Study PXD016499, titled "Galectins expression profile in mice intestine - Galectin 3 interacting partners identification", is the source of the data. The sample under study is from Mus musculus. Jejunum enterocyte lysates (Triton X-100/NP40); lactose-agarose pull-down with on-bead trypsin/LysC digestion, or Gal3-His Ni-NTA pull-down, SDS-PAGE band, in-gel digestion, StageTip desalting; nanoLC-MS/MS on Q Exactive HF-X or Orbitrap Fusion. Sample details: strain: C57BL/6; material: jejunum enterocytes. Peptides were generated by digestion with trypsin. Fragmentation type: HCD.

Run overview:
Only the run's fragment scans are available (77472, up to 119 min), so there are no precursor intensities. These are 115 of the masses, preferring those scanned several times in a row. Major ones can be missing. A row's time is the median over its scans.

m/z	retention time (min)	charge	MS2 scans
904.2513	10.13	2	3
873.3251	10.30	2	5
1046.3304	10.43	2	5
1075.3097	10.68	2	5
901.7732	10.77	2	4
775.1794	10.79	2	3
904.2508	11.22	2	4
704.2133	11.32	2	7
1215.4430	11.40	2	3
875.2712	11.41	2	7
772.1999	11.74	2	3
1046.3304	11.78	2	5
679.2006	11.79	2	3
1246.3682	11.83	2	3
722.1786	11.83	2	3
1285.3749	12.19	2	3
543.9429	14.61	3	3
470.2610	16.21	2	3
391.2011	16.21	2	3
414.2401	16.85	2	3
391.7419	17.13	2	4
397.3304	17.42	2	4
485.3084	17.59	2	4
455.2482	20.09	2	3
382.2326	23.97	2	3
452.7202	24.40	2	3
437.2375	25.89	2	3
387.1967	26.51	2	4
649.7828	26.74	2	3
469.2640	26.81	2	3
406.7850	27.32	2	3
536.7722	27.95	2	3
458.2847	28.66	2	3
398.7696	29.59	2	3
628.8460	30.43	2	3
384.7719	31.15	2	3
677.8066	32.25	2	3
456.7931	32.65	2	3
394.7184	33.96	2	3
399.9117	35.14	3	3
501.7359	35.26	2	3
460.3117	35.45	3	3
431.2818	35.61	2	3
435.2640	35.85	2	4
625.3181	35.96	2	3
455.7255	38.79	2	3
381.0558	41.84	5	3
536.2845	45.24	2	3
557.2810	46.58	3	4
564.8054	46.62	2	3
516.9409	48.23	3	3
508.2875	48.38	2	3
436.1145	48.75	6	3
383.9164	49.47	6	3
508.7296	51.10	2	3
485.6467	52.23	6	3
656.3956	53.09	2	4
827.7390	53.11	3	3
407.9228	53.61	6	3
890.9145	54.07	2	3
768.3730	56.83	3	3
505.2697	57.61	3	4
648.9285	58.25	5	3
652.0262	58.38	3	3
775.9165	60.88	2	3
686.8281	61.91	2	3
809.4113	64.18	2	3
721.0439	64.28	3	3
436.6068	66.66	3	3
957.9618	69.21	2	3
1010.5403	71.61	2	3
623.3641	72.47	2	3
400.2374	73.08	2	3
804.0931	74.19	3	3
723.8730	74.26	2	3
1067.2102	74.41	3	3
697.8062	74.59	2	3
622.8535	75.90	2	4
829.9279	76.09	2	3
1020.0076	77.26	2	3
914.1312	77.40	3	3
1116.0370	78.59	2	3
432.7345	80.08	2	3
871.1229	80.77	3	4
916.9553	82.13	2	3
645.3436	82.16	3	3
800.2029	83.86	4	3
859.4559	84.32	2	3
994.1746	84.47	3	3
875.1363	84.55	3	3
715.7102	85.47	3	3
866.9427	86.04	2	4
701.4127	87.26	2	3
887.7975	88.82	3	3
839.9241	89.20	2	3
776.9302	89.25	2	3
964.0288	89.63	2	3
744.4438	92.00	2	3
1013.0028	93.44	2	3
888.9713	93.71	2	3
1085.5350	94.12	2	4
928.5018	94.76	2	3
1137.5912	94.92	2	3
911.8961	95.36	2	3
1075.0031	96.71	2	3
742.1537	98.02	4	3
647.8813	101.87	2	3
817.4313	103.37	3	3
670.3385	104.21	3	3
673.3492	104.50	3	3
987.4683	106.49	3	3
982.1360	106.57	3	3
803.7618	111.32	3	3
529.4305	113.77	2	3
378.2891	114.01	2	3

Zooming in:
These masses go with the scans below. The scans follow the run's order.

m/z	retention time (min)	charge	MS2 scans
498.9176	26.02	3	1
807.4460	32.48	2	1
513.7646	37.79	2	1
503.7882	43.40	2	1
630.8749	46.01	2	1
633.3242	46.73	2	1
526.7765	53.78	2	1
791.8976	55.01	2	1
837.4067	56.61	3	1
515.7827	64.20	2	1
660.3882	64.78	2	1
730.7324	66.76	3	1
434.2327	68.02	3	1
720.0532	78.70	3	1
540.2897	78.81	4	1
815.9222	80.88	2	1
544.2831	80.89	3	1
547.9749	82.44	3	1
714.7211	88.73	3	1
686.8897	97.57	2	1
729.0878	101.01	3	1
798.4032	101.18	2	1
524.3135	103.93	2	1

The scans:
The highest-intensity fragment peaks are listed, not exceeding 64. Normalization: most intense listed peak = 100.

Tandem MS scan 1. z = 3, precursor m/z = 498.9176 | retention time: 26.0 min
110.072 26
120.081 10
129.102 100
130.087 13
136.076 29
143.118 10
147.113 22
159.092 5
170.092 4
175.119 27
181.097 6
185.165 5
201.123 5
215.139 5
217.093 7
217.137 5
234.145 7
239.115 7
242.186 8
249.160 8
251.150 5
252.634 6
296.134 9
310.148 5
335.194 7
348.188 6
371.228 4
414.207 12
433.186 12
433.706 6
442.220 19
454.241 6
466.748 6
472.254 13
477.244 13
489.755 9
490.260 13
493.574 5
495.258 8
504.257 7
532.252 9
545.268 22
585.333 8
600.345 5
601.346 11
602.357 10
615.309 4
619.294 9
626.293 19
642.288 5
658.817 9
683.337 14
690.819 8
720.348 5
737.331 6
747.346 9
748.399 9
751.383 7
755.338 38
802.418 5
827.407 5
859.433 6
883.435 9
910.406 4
Best candidate: REM(ox)VSQYLHTSK
Confidence: near certain, 99%
Close rivals: -
Peak annotations:
imm. H	110.07
y1-H2O	129.10
y1-NH3	130.09
imm. Y	136.08
y1	147.11
y3-H2O++	159.09
b3++	217.09
y2	234.15
b5++	310.15
y3	335.19
b3	433.19
y4-H2O	454.24
y4	472.25
a4	504.26
b4	532.25
y5	585.33
b5	619.29
b6	747.35
y6	748.40
y7-NH3	859.43
b7	910.41

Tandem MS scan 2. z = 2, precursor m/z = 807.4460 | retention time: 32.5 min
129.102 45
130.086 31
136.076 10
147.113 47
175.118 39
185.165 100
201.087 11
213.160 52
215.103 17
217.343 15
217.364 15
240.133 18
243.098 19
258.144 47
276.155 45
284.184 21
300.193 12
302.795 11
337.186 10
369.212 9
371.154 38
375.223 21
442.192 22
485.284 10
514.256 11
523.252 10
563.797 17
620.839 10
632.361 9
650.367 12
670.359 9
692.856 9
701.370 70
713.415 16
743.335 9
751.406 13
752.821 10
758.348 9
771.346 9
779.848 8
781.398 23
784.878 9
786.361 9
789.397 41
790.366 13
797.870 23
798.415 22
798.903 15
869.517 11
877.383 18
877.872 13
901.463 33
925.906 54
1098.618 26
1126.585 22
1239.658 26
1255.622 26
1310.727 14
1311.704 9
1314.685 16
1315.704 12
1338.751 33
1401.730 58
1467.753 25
Best candidate: LVSSETQRPQLVEK
Confidence: near certain, 99%
Close rivals: -
Peak annotations:
y1-H2O	129.10
y1-NH3	130.09
y1	147.11
a2	185.17
b2	213.16
y2-H2O	258.14
y2	276.16
b3	300.19
b4-H2O	369.21
y3	375.22
b10++	563.80
y12-NH3++	692.86
y12++	701.37
y6	713.42
y7	869.52
b8	901.46
y9	1098.62
b10	1126.59
b11	1239.66
y11	1314.69
b12	1338.75
y12	1401.73
b13	1467.75

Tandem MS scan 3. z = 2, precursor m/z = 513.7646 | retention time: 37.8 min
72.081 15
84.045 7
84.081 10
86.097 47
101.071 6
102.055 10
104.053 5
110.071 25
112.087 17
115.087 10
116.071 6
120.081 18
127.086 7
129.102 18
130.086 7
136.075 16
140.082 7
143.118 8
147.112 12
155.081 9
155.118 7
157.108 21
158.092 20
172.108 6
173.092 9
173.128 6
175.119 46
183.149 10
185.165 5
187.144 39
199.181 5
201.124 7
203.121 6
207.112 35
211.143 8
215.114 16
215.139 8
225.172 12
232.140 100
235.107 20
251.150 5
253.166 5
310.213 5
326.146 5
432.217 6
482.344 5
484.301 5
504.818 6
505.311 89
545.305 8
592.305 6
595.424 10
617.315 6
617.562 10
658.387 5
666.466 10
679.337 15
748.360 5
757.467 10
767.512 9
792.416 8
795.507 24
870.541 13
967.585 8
Best candidate: SFLSTTSAGR
Confidence: near certain, 99%
Close rivals: -
Peak annotations:
imm. L/I	86.10
imm. R-NH3	112.09
imm. F	120.08
y1-H2O	157.11
y1-NH3	158.09
y1	175.12
a2	207.11
y2-NH3	215.11
y2	232.14
b2	235.11
y6	592.31
y7	679.34
y8	792.42

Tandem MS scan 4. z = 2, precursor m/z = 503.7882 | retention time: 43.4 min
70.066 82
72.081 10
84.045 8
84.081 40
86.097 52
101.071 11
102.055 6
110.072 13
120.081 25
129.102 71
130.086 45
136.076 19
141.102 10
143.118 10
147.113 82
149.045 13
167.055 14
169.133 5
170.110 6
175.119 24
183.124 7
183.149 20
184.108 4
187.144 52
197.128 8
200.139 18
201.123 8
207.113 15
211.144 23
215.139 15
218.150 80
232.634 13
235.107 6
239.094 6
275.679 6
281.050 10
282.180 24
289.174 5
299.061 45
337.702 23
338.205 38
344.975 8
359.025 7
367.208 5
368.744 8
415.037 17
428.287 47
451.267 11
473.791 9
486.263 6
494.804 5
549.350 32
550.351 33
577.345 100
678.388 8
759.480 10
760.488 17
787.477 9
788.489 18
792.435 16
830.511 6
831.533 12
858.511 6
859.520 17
Best candidate: TLNQVLYR
Confidence: toss-up, 50%
Close rivals: anything else (toss-up, 50%)
Peak annotations:
imm. V	72.08
imm. Q-NH3	84.05
imm. L/I	86.10
imm. Q	101.07
imm. Y	136.08
y1	175.12
a2	187.14
b2-H2O	197.13
b2	215.14
y3	451.27
y5	678.39
y6	792.44

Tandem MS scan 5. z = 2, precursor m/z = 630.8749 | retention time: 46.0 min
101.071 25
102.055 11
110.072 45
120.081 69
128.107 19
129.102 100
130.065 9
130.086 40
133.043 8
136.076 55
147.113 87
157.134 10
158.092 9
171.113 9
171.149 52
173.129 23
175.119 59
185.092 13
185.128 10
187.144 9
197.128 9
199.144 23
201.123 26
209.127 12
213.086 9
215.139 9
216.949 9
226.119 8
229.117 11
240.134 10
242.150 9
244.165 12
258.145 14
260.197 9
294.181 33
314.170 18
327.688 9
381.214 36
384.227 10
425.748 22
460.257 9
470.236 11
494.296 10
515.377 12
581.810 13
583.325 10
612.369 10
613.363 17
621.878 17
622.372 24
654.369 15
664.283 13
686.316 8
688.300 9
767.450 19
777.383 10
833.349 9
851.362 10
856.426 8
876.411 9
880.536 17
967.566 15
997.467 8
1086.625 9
Best candidate: QRQQILLSFK
Confidence: near certain, 99%
Close rivals: -
Peak annotations:
a1	101.07
imm. F	120.08
y1-H2O	129.10
y1-NH3	130.09
y1	147.11
y2	294.18
b5++	327.69
y3	381.21
b6++	384.23
y4	494.30
b5	654.37
b6	767.45
b7	880.54
b8	967.57

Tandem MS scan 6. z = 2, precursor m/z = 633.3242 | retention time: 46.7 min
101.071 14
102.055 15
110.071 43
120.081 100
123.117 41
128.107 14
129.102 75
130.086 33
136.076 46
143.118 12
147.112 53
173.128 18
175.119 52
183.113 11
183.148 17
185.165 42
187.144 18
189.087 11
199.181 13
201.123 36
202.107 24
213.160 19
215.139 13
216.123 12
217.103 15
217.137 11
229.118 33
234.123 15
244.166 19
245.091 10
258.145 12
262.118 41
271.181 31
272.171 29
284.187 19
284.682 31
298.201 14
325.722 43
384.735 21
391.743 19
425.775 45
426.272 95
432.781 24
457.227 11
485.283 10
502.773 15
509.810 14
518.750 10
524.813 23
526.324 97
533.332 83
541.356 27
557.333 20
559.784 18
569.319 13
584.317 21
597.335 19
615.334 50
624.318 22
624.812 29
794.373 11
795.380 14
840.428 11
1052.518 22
Best candidate: FNFNSDLRPR
Confidence: near certain, 98%
Close rivals: -
Peak annotations:
imm. F	120.08
y1	175.12
a2	234.12
b2-NH3	245.09
b2	262.12
y2	272.17
y4	541.36
y9++	559.78
precursor-H2O++	624.32
precursor-NH3++	624.81
y7-NH3	840.43

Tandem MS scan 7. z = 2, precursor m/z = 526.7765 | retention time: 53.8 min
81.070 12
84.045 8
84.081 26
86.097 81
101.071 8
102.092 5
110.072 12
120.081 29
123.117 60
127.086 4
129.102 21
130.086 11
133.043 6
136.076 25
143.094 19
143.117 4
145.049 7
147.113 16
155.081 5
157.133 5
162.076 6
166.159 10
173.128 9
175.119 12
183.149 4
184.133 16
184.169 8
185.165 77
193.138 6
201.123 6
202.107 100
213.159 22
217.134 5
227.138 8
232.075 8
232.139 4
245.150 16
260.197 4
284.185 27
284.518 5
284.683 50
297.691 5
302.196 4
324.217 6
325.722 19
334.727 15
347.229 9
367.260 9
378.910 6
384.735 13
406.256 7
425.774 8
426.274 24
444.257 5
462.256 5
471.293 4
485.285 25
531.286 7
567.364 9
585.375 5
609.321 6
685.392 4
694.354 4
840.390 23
Best candidate: VIAC(cam)FDSLK
Confidence: near certain, 99%
Close rivals: -
Peak annotations:
imm. K-NH3	84.08
imm. L/I	86.10
imm. F	120.08
y1-H2O	129.10
y1-NH3	130.09
imm. C(cam)	133.04
y1	147.11
a2	185.17
b2	213.16
y2	260.20
y3	347.23
y4	462.26
y5	609.32
y7	840.39

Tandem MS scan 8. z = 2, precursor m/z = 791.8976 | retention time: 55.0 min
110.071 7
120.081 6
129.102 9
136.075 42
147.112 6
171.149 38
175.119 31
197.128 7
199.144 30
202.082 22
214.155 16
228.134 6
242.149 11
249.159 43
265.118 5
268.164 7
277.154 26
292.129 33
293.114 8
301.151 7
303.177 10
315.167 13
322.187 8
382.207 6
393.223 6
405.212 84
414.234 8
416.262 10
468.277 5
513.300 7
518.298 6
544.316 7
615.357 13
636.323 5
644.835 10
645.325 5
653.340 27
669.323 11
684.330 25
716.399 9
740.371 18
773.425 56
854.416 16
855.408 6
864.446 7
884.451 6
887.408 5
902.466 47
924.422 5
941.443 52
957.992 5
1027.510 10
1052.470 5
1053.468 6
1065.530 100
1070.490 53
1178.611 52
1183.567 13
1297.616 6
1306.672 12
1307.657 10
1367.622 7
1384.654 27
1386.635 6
Best candidate: VVSNLESNSPYAFR
Confidence: near certain, 99%
Close rivals: -
Peak annotations:
imm. F	120.08
imm. Y	136.08
a2	171.15
y1	175.12
b2	199.14
b3-H2O	268.16
internal VSN	301.15
internal SNL	315.17
y2	322.19
b4-H2O	382.21
y3	393.22
internal VSNL	414.23
b5	513.30
y5	653.34
y6	740.37
y7	854.42
y8-NH3	924.42
y8	941.44
b10	1027.51
y9-H2O	1052.47
y9-NH3	1053.47
y9	1070.49
y10	1183.57
y11	1297.62
y12-NH3	1367.62
y12	1384.65

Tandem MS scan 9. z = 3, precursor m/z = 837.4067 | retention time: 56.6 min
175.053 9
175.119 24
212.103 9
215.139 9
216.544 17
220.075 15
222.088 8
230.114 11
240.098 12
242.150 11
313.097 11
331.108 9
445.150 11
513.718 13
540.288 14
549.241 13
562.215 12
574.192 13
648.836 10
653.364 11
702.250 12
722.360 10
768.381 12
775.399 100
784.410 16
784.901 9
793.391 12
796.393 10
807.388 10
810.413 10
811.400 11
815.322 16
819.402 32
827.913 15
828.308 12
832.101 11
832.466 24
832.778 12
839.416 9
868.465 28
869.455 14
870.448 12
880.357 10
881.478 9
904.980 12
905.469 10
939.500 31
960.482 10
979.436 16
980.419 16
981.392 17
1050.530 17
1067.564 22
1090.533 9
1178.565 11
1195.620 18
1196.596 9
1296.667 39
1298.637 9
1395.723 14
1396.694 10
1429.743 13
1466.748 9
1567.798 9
Best candidate: (ac)-C(cam)QNEQLQTAVTQQASQIQQHK
Confidence: very likely, 90%
Close rivals: -
Peak annotations:
a1	175.05
internal QT-H2O	212.10
internal QT	230.11
internal QL	242.15
b2-H2O	313.10
b2	331.11
b3	445.15
y4	540.29
b4	574.19
y11++	648.84
y5	653.36
b5	702.25
y14-H2O++	775.40
y14++	784.41
b6	815.32
y7	868.47
y16++	904.98
y8	939.50
y17-NH3++	960.48
y9-NH3	1050.53
y9	1067.56
y10	1195.62
y11	1296.67
y12	1395.72
y13	1466.75
y14	1567.80

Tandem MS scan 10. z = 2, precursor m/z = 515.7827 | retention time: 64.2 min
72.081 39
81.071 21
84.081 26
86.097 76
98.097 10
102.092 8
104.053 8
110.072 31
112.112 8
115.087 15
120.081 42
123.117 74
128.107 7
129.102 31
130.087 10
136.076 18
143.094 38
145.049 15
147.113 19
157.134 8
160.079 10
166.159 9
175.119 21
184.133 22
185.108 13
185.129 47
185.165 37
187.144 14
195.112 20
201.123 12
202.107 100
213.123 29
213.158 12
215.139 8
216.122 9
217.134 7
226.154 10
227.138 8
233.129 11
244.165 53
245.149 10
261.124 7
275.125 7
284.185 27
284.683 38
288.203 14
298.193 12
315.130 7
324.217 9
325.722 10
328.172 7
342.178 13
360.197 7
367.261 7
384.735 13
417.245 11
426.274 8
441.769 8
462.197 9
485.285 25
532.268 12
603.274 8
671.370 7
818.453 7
Best candidate: (+26)-VSFAGDAIPK
Confidence: very likely, 85%
Close rivals: anything else (long shot, 15%)
Peak annotations:
imm. V	72.08
imm. K-NH3	84.08
imm. L/I	86.10
a1	98.10
imm. F	120.08
y1-H2O	129.10
y1-NH3	130.09
y1	147.11
a2	185.13
b2-H2O	195.11
b2	213.12
y2-H2O	226.15
y2-NH3	227.14
y2	244.17
internal AGDA	315.13
b3-H2O	342.18
b3	360.20
b6	603.27
y7	671.37

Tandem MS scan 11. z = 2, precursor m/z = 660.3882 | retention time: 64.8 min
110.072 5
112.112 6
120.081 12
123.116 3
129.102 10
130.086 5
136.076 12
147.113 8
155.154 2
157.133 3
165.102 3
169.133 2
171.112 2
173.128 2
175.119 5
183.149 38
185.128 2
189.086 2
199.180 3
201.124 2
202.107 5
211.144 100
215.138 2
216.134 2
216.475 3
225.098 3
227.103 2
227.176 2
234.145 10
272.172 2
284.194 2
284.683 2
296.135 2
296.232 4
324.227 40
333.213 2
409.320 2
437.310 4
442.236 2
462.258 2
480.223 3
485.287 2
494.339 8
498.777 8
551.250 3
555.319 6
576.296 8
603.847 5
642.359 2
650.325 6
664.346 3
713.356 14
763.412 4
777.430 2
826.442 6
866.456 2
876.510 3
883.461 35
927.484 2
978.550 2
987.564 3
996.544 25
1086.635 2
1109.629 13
Best candidate: (+26)-LAILGIHNEVSK
Confidence: likely, 70%
Close rivals: anything else (long shot, 30%)
Peak annotations:
imm. H	110.07
a1	112.11
y1-H2O	129.10
y1-NH3	130.09
y1	147.11
internal AI-CO	157.13
internal LG	171.11
a2	183.15
internal AI	185.13
internal IL-CO	199.18
b2	211.14
y2-H2O	216.13
internal IL	227.18
y2	234.15
a3	296.23
b3	324.23
y3	333.21
a4	409.32
b4	437.31
y8++	442.24
y4	462.26
internal HNEV	480.22
b5	494.34
y9++	498.78
y10++	555.32
y5	576.30
y6	713.36
y7	826.44
y8	883.46
b9	987.56
y9	996.54
b10	1086.64
y10	1109.63

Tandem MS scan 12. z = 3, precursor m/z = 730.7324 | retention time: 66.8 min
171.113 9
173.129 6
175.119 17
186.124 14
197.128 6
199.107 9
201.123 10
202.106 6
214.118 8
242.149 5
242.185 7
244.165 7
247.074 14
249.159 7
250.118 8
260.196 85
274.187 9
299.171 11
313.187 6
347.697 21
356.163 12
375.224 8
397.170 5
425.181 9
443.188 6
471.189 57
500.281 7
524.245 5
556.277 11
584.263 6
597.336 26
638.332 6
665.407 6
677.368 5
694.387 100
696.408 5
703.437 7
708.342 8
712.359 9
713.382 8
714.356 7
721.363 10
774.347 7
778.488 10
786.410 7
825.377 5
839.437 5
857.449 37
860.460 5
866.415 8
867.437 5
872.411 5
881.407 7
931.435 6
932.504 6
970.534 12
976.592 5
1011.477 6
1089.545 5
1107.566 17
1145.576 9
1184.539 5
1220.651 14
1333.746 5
Best candidate: EDPTPSKPVVGIIYPPPEVR
Confidence: very likely, 90%
Close rivals: -
Peak annotations:
y1	175.12
y2	274.19
y5++	299.17
internal PSK	313.19
y6++	347.70
y4	500.28
y5	597.34
y6-NH3	677.37
y6	694.39
y7-H2O	839.44
y7	857.45
y8	970.53
b11	1107.57
b12	1220.65
b13	1333.75

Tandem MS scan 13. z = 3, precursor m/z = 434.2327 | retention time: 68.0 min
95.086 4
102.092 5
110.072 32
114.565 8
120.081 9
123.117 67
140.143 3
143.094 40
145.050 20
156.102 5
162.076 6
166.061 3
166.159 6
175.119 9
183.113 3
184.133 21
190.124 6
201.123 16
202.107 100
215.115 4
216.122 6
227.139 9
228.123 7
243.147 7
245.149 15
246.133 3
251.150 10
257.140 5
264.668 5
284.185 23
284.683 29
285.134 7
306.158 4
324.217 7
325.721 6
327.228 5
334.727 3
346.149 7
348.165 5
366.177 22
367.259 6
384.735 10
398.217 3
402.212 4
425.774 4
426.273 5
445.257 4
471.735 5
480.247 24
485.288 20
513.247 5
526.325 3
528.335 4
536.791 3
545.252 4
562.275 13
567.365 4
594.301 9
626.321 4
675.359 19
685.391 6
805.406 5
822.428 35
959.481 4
Best candidate: IDLHFLQQMR
Confidence: near certain, 99%
Close rivals: -
Peak annotations:
imm. H	110.07
imm. F	120.08
y1	175.12
a2	201.12
y2	306.16
internal DLH	366.18
internal LHF	398.22
y7-NH3++	471.74
y7++	480.25
internal DLHF	513.25
y8++	536.79
y4-NH3	545.25
y4	562.28
y9++	594.30
y5	675.36
y6-NH3	805.41
y6	822.43
y7	959.48

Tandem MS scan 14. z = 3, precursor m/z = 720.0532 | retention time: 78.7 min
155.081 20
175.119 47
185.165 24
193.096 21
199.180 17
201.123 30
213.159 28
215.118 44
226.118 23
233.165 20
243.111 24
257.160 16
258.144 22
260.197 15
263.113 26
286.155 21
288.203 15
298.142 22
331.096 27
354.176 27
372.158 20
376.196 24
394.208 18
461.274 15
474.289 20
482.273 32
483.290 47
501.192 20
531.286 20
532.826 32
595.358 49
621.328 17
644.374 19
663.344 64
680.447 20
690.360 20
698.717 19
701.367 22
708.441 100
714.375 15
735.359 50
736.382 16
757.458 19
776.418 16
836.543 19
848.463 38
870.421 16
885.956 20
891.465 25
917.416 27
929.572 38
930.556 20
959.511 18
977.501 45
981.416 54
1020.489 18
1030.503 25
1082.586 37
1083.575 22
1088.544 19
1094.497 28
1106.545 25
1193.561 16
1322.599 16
Best candidate: RLPDLIKEVLSM(ox)DDEIQK
Confidence: very likely, 90%
Close rivals: -
Peak annotations:
b3-H2O++	175.12
y2-H2O	257.16
y2-NH3	258.14
b8-H2O++	474.29
b4	482.27
b8++	483.29
b9++	532.83
b5	595.36
a6	680.45
precursor-CH4SO+++	698.72
b6	708.44
precursor-NH3+++	714.38
b7	836.54
b15++	885.96
y8-CH4SO	917.42
y8	981.42
y9-CH4SO	1030.50
y9	1094.50
y10	1193.56
y11	1322.60

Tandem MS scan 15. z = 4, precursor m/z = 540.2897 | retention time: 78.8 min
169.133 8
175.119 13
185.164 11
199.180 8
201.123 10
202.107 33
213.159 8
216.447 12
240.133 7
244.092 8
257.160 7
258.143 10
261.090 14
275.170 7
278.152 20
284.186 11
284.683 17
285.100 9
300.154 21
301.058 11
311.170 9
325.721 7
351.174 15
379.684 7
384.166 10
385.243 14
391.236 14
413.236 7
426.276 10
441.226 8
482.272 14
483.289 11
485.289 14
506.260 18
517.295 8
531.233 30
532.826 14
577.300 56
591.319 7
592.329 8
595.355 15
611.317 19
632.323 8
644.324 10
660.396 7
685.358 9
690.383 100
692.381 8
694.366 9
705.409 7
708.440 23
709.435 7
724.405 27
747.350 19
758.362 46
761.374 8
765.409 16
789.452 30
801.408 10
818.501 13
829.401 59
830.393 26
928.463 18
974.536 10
Same neutral mass as scan 14, in a different charge state and at about the same time. The peaks in common include that scan's b4, b5, b6, b8++ and b9++.
Best candidate: RLPDLIKEVLSM(ox)DDEIQK
Confidence: very likely, 90%
Close rivals: -
Peak annotations:
b3-H2O++	175.12
y2-H2O	257.16
y2-NH3	258.14
y2	275.17
b4	482.27
b8++	483.29
y4	517.30
b9++	532.83
b5	595.36
y5	632.32
b6	708.44
y6	747.35
y7-CH4SO	830.39
Likely co-fragmented peptide: HM(ox)VFLGGAVLADIMK [z=3] - y2 278.15, b2 285.10, y3 391.24, y4 506.26, b4 531.23, y5 577.30, b5 644.32, y6 690.38, b7 758.36, y7 789.45, b8 829.40, b9 928.46, y10 974.54

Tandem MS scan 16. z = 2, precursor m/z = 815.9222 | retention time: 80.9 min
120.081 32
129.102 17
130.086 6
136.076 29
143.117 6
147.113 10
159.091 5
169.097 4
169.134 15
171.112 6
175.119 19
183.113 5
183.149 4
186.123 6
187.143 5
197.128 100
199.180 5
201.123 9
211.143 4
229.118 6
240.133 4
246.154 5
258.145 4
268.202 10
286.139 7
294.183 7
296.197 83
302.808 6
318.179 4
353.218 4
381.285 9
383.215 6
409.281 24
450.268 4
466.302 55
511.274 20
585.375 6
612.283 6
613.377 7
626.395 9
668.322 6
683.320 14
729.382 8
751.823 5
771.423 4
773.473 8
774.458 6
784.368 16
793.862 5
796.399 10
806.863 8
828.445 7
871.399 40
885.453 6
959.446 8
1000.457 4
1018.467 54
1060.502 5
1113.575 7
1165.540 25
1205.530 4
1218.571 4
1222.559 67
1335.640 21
Best candidate: (+26)-LGVLGFFSTGDQHAR
Confidence: very likely, 90%
Close rivals: -
Peak annotations:
imm. F	120.08
internal LG-CO	143.12
a2	169.13
internal LG	171.11
y1	175.12
b2	197.13
y2	246.15
a3	268.20
b3	296.20
internal LGF	318.18
a4	381.29
y3	383.22
b4	409.28
b5	466.30
y4	511.27
a6	585.38
b6	613.38
y12++	668.32
y6	683.32
y7	784.37
y8	871.40
y9-H2O	1000.46
y9	1018.47
y10	1165.54
y11-NH3	1205.53
y11	1222.56
y12	1335.64

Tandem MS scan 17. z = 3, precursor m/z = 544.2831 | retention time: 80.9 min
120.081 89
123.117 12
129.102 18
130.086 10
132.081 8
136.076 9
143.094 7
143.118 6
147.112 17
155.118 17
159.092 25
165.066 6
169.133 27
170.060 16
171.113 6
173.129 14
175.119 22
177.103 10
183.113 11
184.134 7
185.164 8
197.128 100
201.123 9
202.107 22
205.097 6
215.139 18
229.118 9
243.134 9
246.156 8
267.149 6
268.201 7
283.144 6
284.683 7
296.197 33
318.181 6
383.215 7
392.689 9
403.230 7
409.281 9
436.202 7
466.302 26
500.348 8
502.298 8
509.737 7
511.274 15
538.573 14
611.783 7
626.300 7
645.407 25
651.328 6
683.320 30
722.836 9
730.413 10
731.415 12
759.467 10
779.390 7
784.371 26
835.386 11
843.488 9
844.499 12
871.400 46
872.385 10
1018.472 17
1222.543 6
The same neutral mass as scan 16, in a different charge state and at about the same time. Recurring here: scan 16's y1, y2, y3, y4, y6, y7, y8 and y9.
Best candidate: (+26)-LGVLGFFSTGDQHAR
Confidence: very likely, 90%
Close rivals: -
Peak annotations:
imm. F	120.08
internal LG-CO	143.12
a2	169.13
internal LG	171.11
y1	175.12
internal GF-CO	177.10
b2	197.13
internal GF	205.10
y2	246.16
a3	268.20
b3	296.20
internal LGF	318.18
y3	383.22
y7++	392.69
b4	409.28
y8++	436.20
b5	466.30
y9++	509.74
y4	511.27
y11++	611.78
y5	626.30
y6	683.32
y7	784.37
y8	871.40
y9	1018.47

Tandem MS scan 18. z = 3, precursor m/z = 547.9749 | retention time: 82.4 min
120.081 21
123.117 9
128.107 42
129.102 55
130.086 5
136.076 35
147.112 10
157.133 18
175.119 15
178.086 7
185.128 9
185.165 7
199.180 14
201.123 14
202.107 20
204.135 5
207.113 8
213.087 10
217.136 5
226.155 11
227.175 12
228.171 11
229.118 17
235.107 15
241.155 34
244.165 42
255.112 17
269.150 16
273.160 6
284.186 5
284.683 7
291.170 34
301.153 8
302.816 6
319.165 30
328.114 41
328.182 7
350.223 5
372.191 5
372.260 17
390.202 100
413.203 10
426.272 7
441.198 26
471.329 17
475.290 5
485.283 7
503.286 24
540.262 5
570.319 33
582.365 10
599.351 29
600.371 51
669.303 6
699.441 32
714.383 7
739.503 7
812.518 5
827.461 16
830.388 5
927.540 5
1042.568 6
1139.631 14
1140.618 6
Best candidate: (ac)-IYALPDDLVEVKPK
Confidence: very likely, 85%
Close rivals: anything else (long shot, 15%)
Peak annotations:
a1	128.11
y1-H2O	129.10
y1-NH3	130.09
imm. Y	136.08
y1	147.11
internal AL-CO	157.13
internal AL	185.13
internal DL-CO	201.12
internal YA-CO	207.11
internal PD	213.09
y2-H2O	226.16
internal VK	228.17
internal DL	229.12
internal YA	235.11
y2	244.17
a2	291.17
b2-H2O	301.15
b2	319.17
internal PDD	328.11
y6++	350.22
b3-H2O	372.19
y3	372.26
b3	390.20
internal LPDD	441.20
y4	471.33
a4	475.29
b4	503.29
internal PDDLV	540.26
y10++	570.32
y5-H2O	582.37
y5	600.37
internal PDDLVE	669.30
y6	699.44
y7	812.52
b7	830.39
y8	927.54
y9	1042.57
y10	1139.63

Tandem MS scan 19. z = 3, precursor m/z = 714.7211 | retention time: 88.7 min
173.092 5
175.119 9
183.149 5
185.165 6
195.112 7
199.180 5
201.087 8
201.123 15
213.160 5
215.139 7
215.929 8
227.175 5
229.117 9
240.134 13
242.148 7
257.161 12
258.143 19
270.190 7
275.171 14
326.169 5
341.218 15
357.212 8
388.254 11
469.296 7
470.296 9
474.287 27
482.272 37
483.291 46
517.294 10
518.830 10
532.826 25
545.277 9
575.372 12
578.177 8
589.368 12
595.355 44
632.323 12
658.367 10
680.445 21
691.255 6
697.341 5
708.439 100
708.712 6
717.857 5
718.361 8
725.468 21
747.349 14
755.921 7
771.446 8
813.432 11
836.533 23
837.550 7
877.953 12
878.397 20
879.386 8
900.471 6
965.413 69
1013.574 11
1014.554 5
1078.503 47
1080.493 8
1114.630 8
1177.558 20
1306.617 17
Compared with scan 15, the neutral mass is about 15.99 Da lighter. Shared peaks include that scan's b5, b6, b8++, b9++, y2, y4, y5 and y6.
Best candidate: RLPDLIKEVLSMDDEIQK
Confidence: near certain, 99%
Close rivals: -
Peak annotations:
b3-H2O++	175.12
internal VL-CO	185.17
internal LI-CO	199.18
internal LS	201.12
internal VL	213.16
internal LI	227.18
internal DL	229.12
internal IQ	242.15
y2-H2O	257.16
y2-NH3	258.14
b2	270.19
y2	275.17
internal LPD	326.17
internal KEV	357.21
y3	388.25
internal DLIK	470.30
b8-H2O++	474.29
b4	482.27
b8++	483.29
y4	517.29
b9++	532.83
b10++	589.37
b5	595.36
y5	632.32
a6	680.45
b6	708.44
precursor-H2O+++	708.71
y12++	717.86
y12++ iso1	718.36
y6	747.35
b13++	755.92
b14++	813.43
b7	836.53
b15++	877.95
y7	878.40
y8	965.41
y9	1078.50
y11	1306.62

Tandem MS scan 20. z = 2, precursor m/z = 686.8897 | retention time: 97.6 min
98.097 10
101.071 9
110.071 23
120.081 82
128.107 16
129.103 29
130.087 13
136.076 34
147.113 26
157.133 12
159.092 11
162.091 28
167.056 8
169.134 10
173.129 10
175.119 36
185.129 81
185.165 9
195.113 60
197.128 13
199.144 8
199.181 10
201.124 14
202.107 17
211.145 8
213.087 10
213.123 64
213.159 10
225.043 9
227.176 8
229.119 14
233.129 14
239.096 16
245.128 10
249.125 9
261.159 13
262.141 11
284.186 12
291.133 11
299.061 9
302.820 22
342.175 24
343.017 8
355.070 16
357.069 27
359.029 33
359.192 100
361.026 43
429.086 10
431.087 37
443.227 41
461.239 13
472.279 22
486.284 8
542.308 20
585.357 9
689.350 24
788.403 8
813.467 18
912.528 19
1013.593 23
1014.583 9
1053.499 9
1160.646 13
Best candidate: (+26)-VSFTVEVLLPDK
Confidence: very likely, 90%
Close rivals: -
Peak annotations:
a1	98.10
imm. F	120.08
y1-H2O	129.10
y1-NH3	130.09
y1	147.11
internal TV-CO	173.13
a2	185.13
internal VL-CO	185.17
b2-H2O	195.11
internal LL-CO	199.18
internal TV	201.12
internal LP	211.15
internal PD	213.09
b2	213.12
internal VL	213.16
internal LL	227.18
internal VE	229.12
internal FT	249.13
y2	262.14
b3-H2O	342.18
y3	359.19
b4-H2O	443.23
b4	461.24
y4	472.28
b5-H2O	542.31
y5	585.36
b6	689.35
y7	813.47
y8	912.53
y9	1013.59
b9	1014.58
y10	1160.65

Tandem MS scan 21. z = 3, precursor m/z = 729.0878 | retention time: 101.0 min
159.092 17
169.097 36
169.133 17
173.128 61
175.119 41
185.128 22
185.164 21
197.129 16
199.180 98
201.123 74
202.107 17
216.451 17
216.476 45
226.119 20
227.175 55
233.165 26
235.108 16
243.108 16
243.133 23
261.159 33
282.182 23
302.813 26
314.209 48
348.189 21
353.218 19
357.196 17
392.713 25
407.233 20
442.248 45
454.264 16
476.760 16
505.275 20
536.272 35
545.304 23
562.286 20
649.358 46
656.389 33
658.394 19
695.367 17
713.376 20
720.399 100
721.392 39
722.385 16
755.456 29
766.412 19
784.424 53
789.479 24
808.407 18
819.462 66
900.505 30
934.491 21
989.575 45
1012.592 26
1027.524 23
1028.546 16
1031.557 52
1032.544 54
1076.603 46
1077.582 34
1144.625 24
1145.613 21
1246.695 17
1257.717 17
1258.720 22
Best candidate: IIPAIATSTAAVSGLVALEM(ox)IK
Confidence: very likely, 90%
Close rivals: -
Peak annotations:
a2	199.18
b2	227.18
internal IPA	282.18
internal PAIA	353.22
y3	407.23
internal PAIAT	454.26
y4	536.27
y5	649.36
y6	720.40
y7	819.46
y9	989.58
y10	1076.60
y12	1246.70

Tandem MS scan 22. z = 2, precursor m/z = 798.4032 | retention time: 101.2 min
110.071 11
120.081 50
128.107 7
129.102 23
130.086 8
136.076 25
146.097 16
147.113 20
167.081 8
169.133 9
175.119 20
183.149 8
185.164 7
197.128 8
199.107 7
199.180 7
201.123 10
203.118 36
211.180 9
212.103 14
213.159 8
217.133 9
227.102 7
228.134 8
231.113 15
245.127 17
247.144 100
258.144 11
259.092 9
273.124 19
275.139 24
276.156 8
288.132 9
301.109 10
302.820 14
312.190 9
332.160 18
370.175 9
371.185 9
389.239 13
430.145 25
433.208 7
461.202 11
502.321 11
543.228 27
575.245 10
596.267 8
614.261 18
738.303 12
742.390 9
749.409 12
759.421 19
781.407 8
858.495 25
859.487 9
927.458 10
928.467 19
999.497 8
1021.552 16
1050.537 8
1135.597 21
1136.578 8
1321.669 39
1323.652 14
Best candidate: (+26)-TFGENYVQELLEK
Confidence: likely, 80%
Close rivals: anything else (long shot, 20%)
Peak annotations:
imm. F	120.08
y1-H2O	129.10
y1-NH3	130.09
imm. Y	136.08
y1	147.11
internal VQ	228.13
a2	247.14
y2-H2O	258.14
b2	275.14
y2	276.16
b3	332.16
y3	389.24
a4	433.21
b4	461.20
y4	502.32
b5	575.25
b6	738.30
y6-NH3	742.39
y6	759.42
y7	858.50
y8	1021.55
y9	1135.60
y11	1321.67

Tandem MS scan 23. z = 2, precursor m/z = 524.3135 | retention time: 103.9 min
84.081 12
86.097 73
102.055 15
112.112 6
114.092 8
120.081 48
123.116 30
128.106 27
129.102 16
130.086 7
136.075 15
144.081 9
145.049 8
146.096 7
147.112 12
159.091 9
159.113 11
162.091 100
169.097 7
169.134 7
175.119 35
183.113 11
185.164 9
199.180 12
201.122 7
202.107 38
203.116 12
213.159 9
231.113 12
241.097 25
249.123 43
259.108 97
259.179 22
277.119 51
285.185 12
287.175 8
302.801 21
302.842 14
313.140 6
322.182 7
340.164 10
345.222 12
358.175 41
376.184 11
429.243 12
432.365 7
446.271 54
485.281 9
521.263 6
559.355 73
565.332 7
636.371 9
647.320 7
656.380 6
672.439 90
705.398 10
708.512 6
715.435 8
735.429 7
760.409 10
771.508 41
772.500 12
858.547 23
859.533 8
Best candidate: (ac)-FSVLITGLR
Confidence: very likely, 85%
Close rivals: anything else (long shot, 15%)
Peak annotations:
imm. L/I	86.10
imm. F	120.08
a1	162.09
y1	175.12
internal VL-CO	185.16
internal VL	213.16
a2	249.12
b2-H2O	259.11
b2	277.12
y3	345.22
b3-H2O	358.18
b3	376.18
y4-NH3	429.24
y4	446.27
y5	559.36
y6	672.44
y7	771.51
y8	858.55

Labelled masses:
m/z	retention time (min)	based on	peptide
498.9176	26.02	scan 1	REM(ox)VSQYLHTSK
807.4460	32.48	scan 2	LVSSETQRPQLVEK
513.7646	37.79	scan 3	SFLSTTSAGR
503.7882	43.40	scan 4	TLNQVLYR (uncertain)
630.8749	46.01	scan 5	QRQQILLSFK
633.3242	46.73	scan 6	FNFNSDLRPR
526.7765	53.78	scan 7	VIAC(cam)FDSLK
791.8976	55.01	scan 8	VVSNLESNSPYAFR
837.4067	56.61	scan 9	(ac)-C(cam)QNEQLQTAVTQQASQIQQHK
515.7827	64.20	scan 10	(+26)-VSFAGDAIPK
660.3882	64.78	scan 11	(+26)-LAILGIHNEVSK (uncertain)
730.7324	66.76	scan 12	EDPTPSKPVVGIIYPPPEVR
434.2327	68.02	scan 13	IDLHFLQQMR
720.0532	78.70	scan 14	RLPDLIKEVLSM(ox)DDEIQK
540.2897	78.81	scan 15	RLPDLIKEVLSM(ox)DDEIQK
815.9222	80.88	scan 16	(+26)-LGVLGFFSTGDQHAR
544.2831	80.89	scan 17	(+26)-LGVLGFFSTGDQHAR
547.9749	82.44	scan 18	(ac)-IYALPDDLVEVKPK
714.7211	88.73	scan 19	RLPDLIKEVLSMDDEIQK
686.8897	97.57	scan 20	(+26)-VSFTVEVLLPDK
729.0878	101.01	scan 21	IIPAIATSTAAVSGLVALEM(ox)IK
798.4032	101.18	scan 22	(+26)-TFGENYVQELLEK (uncertain)
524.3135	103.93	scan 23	(ac)-FSVLITGLR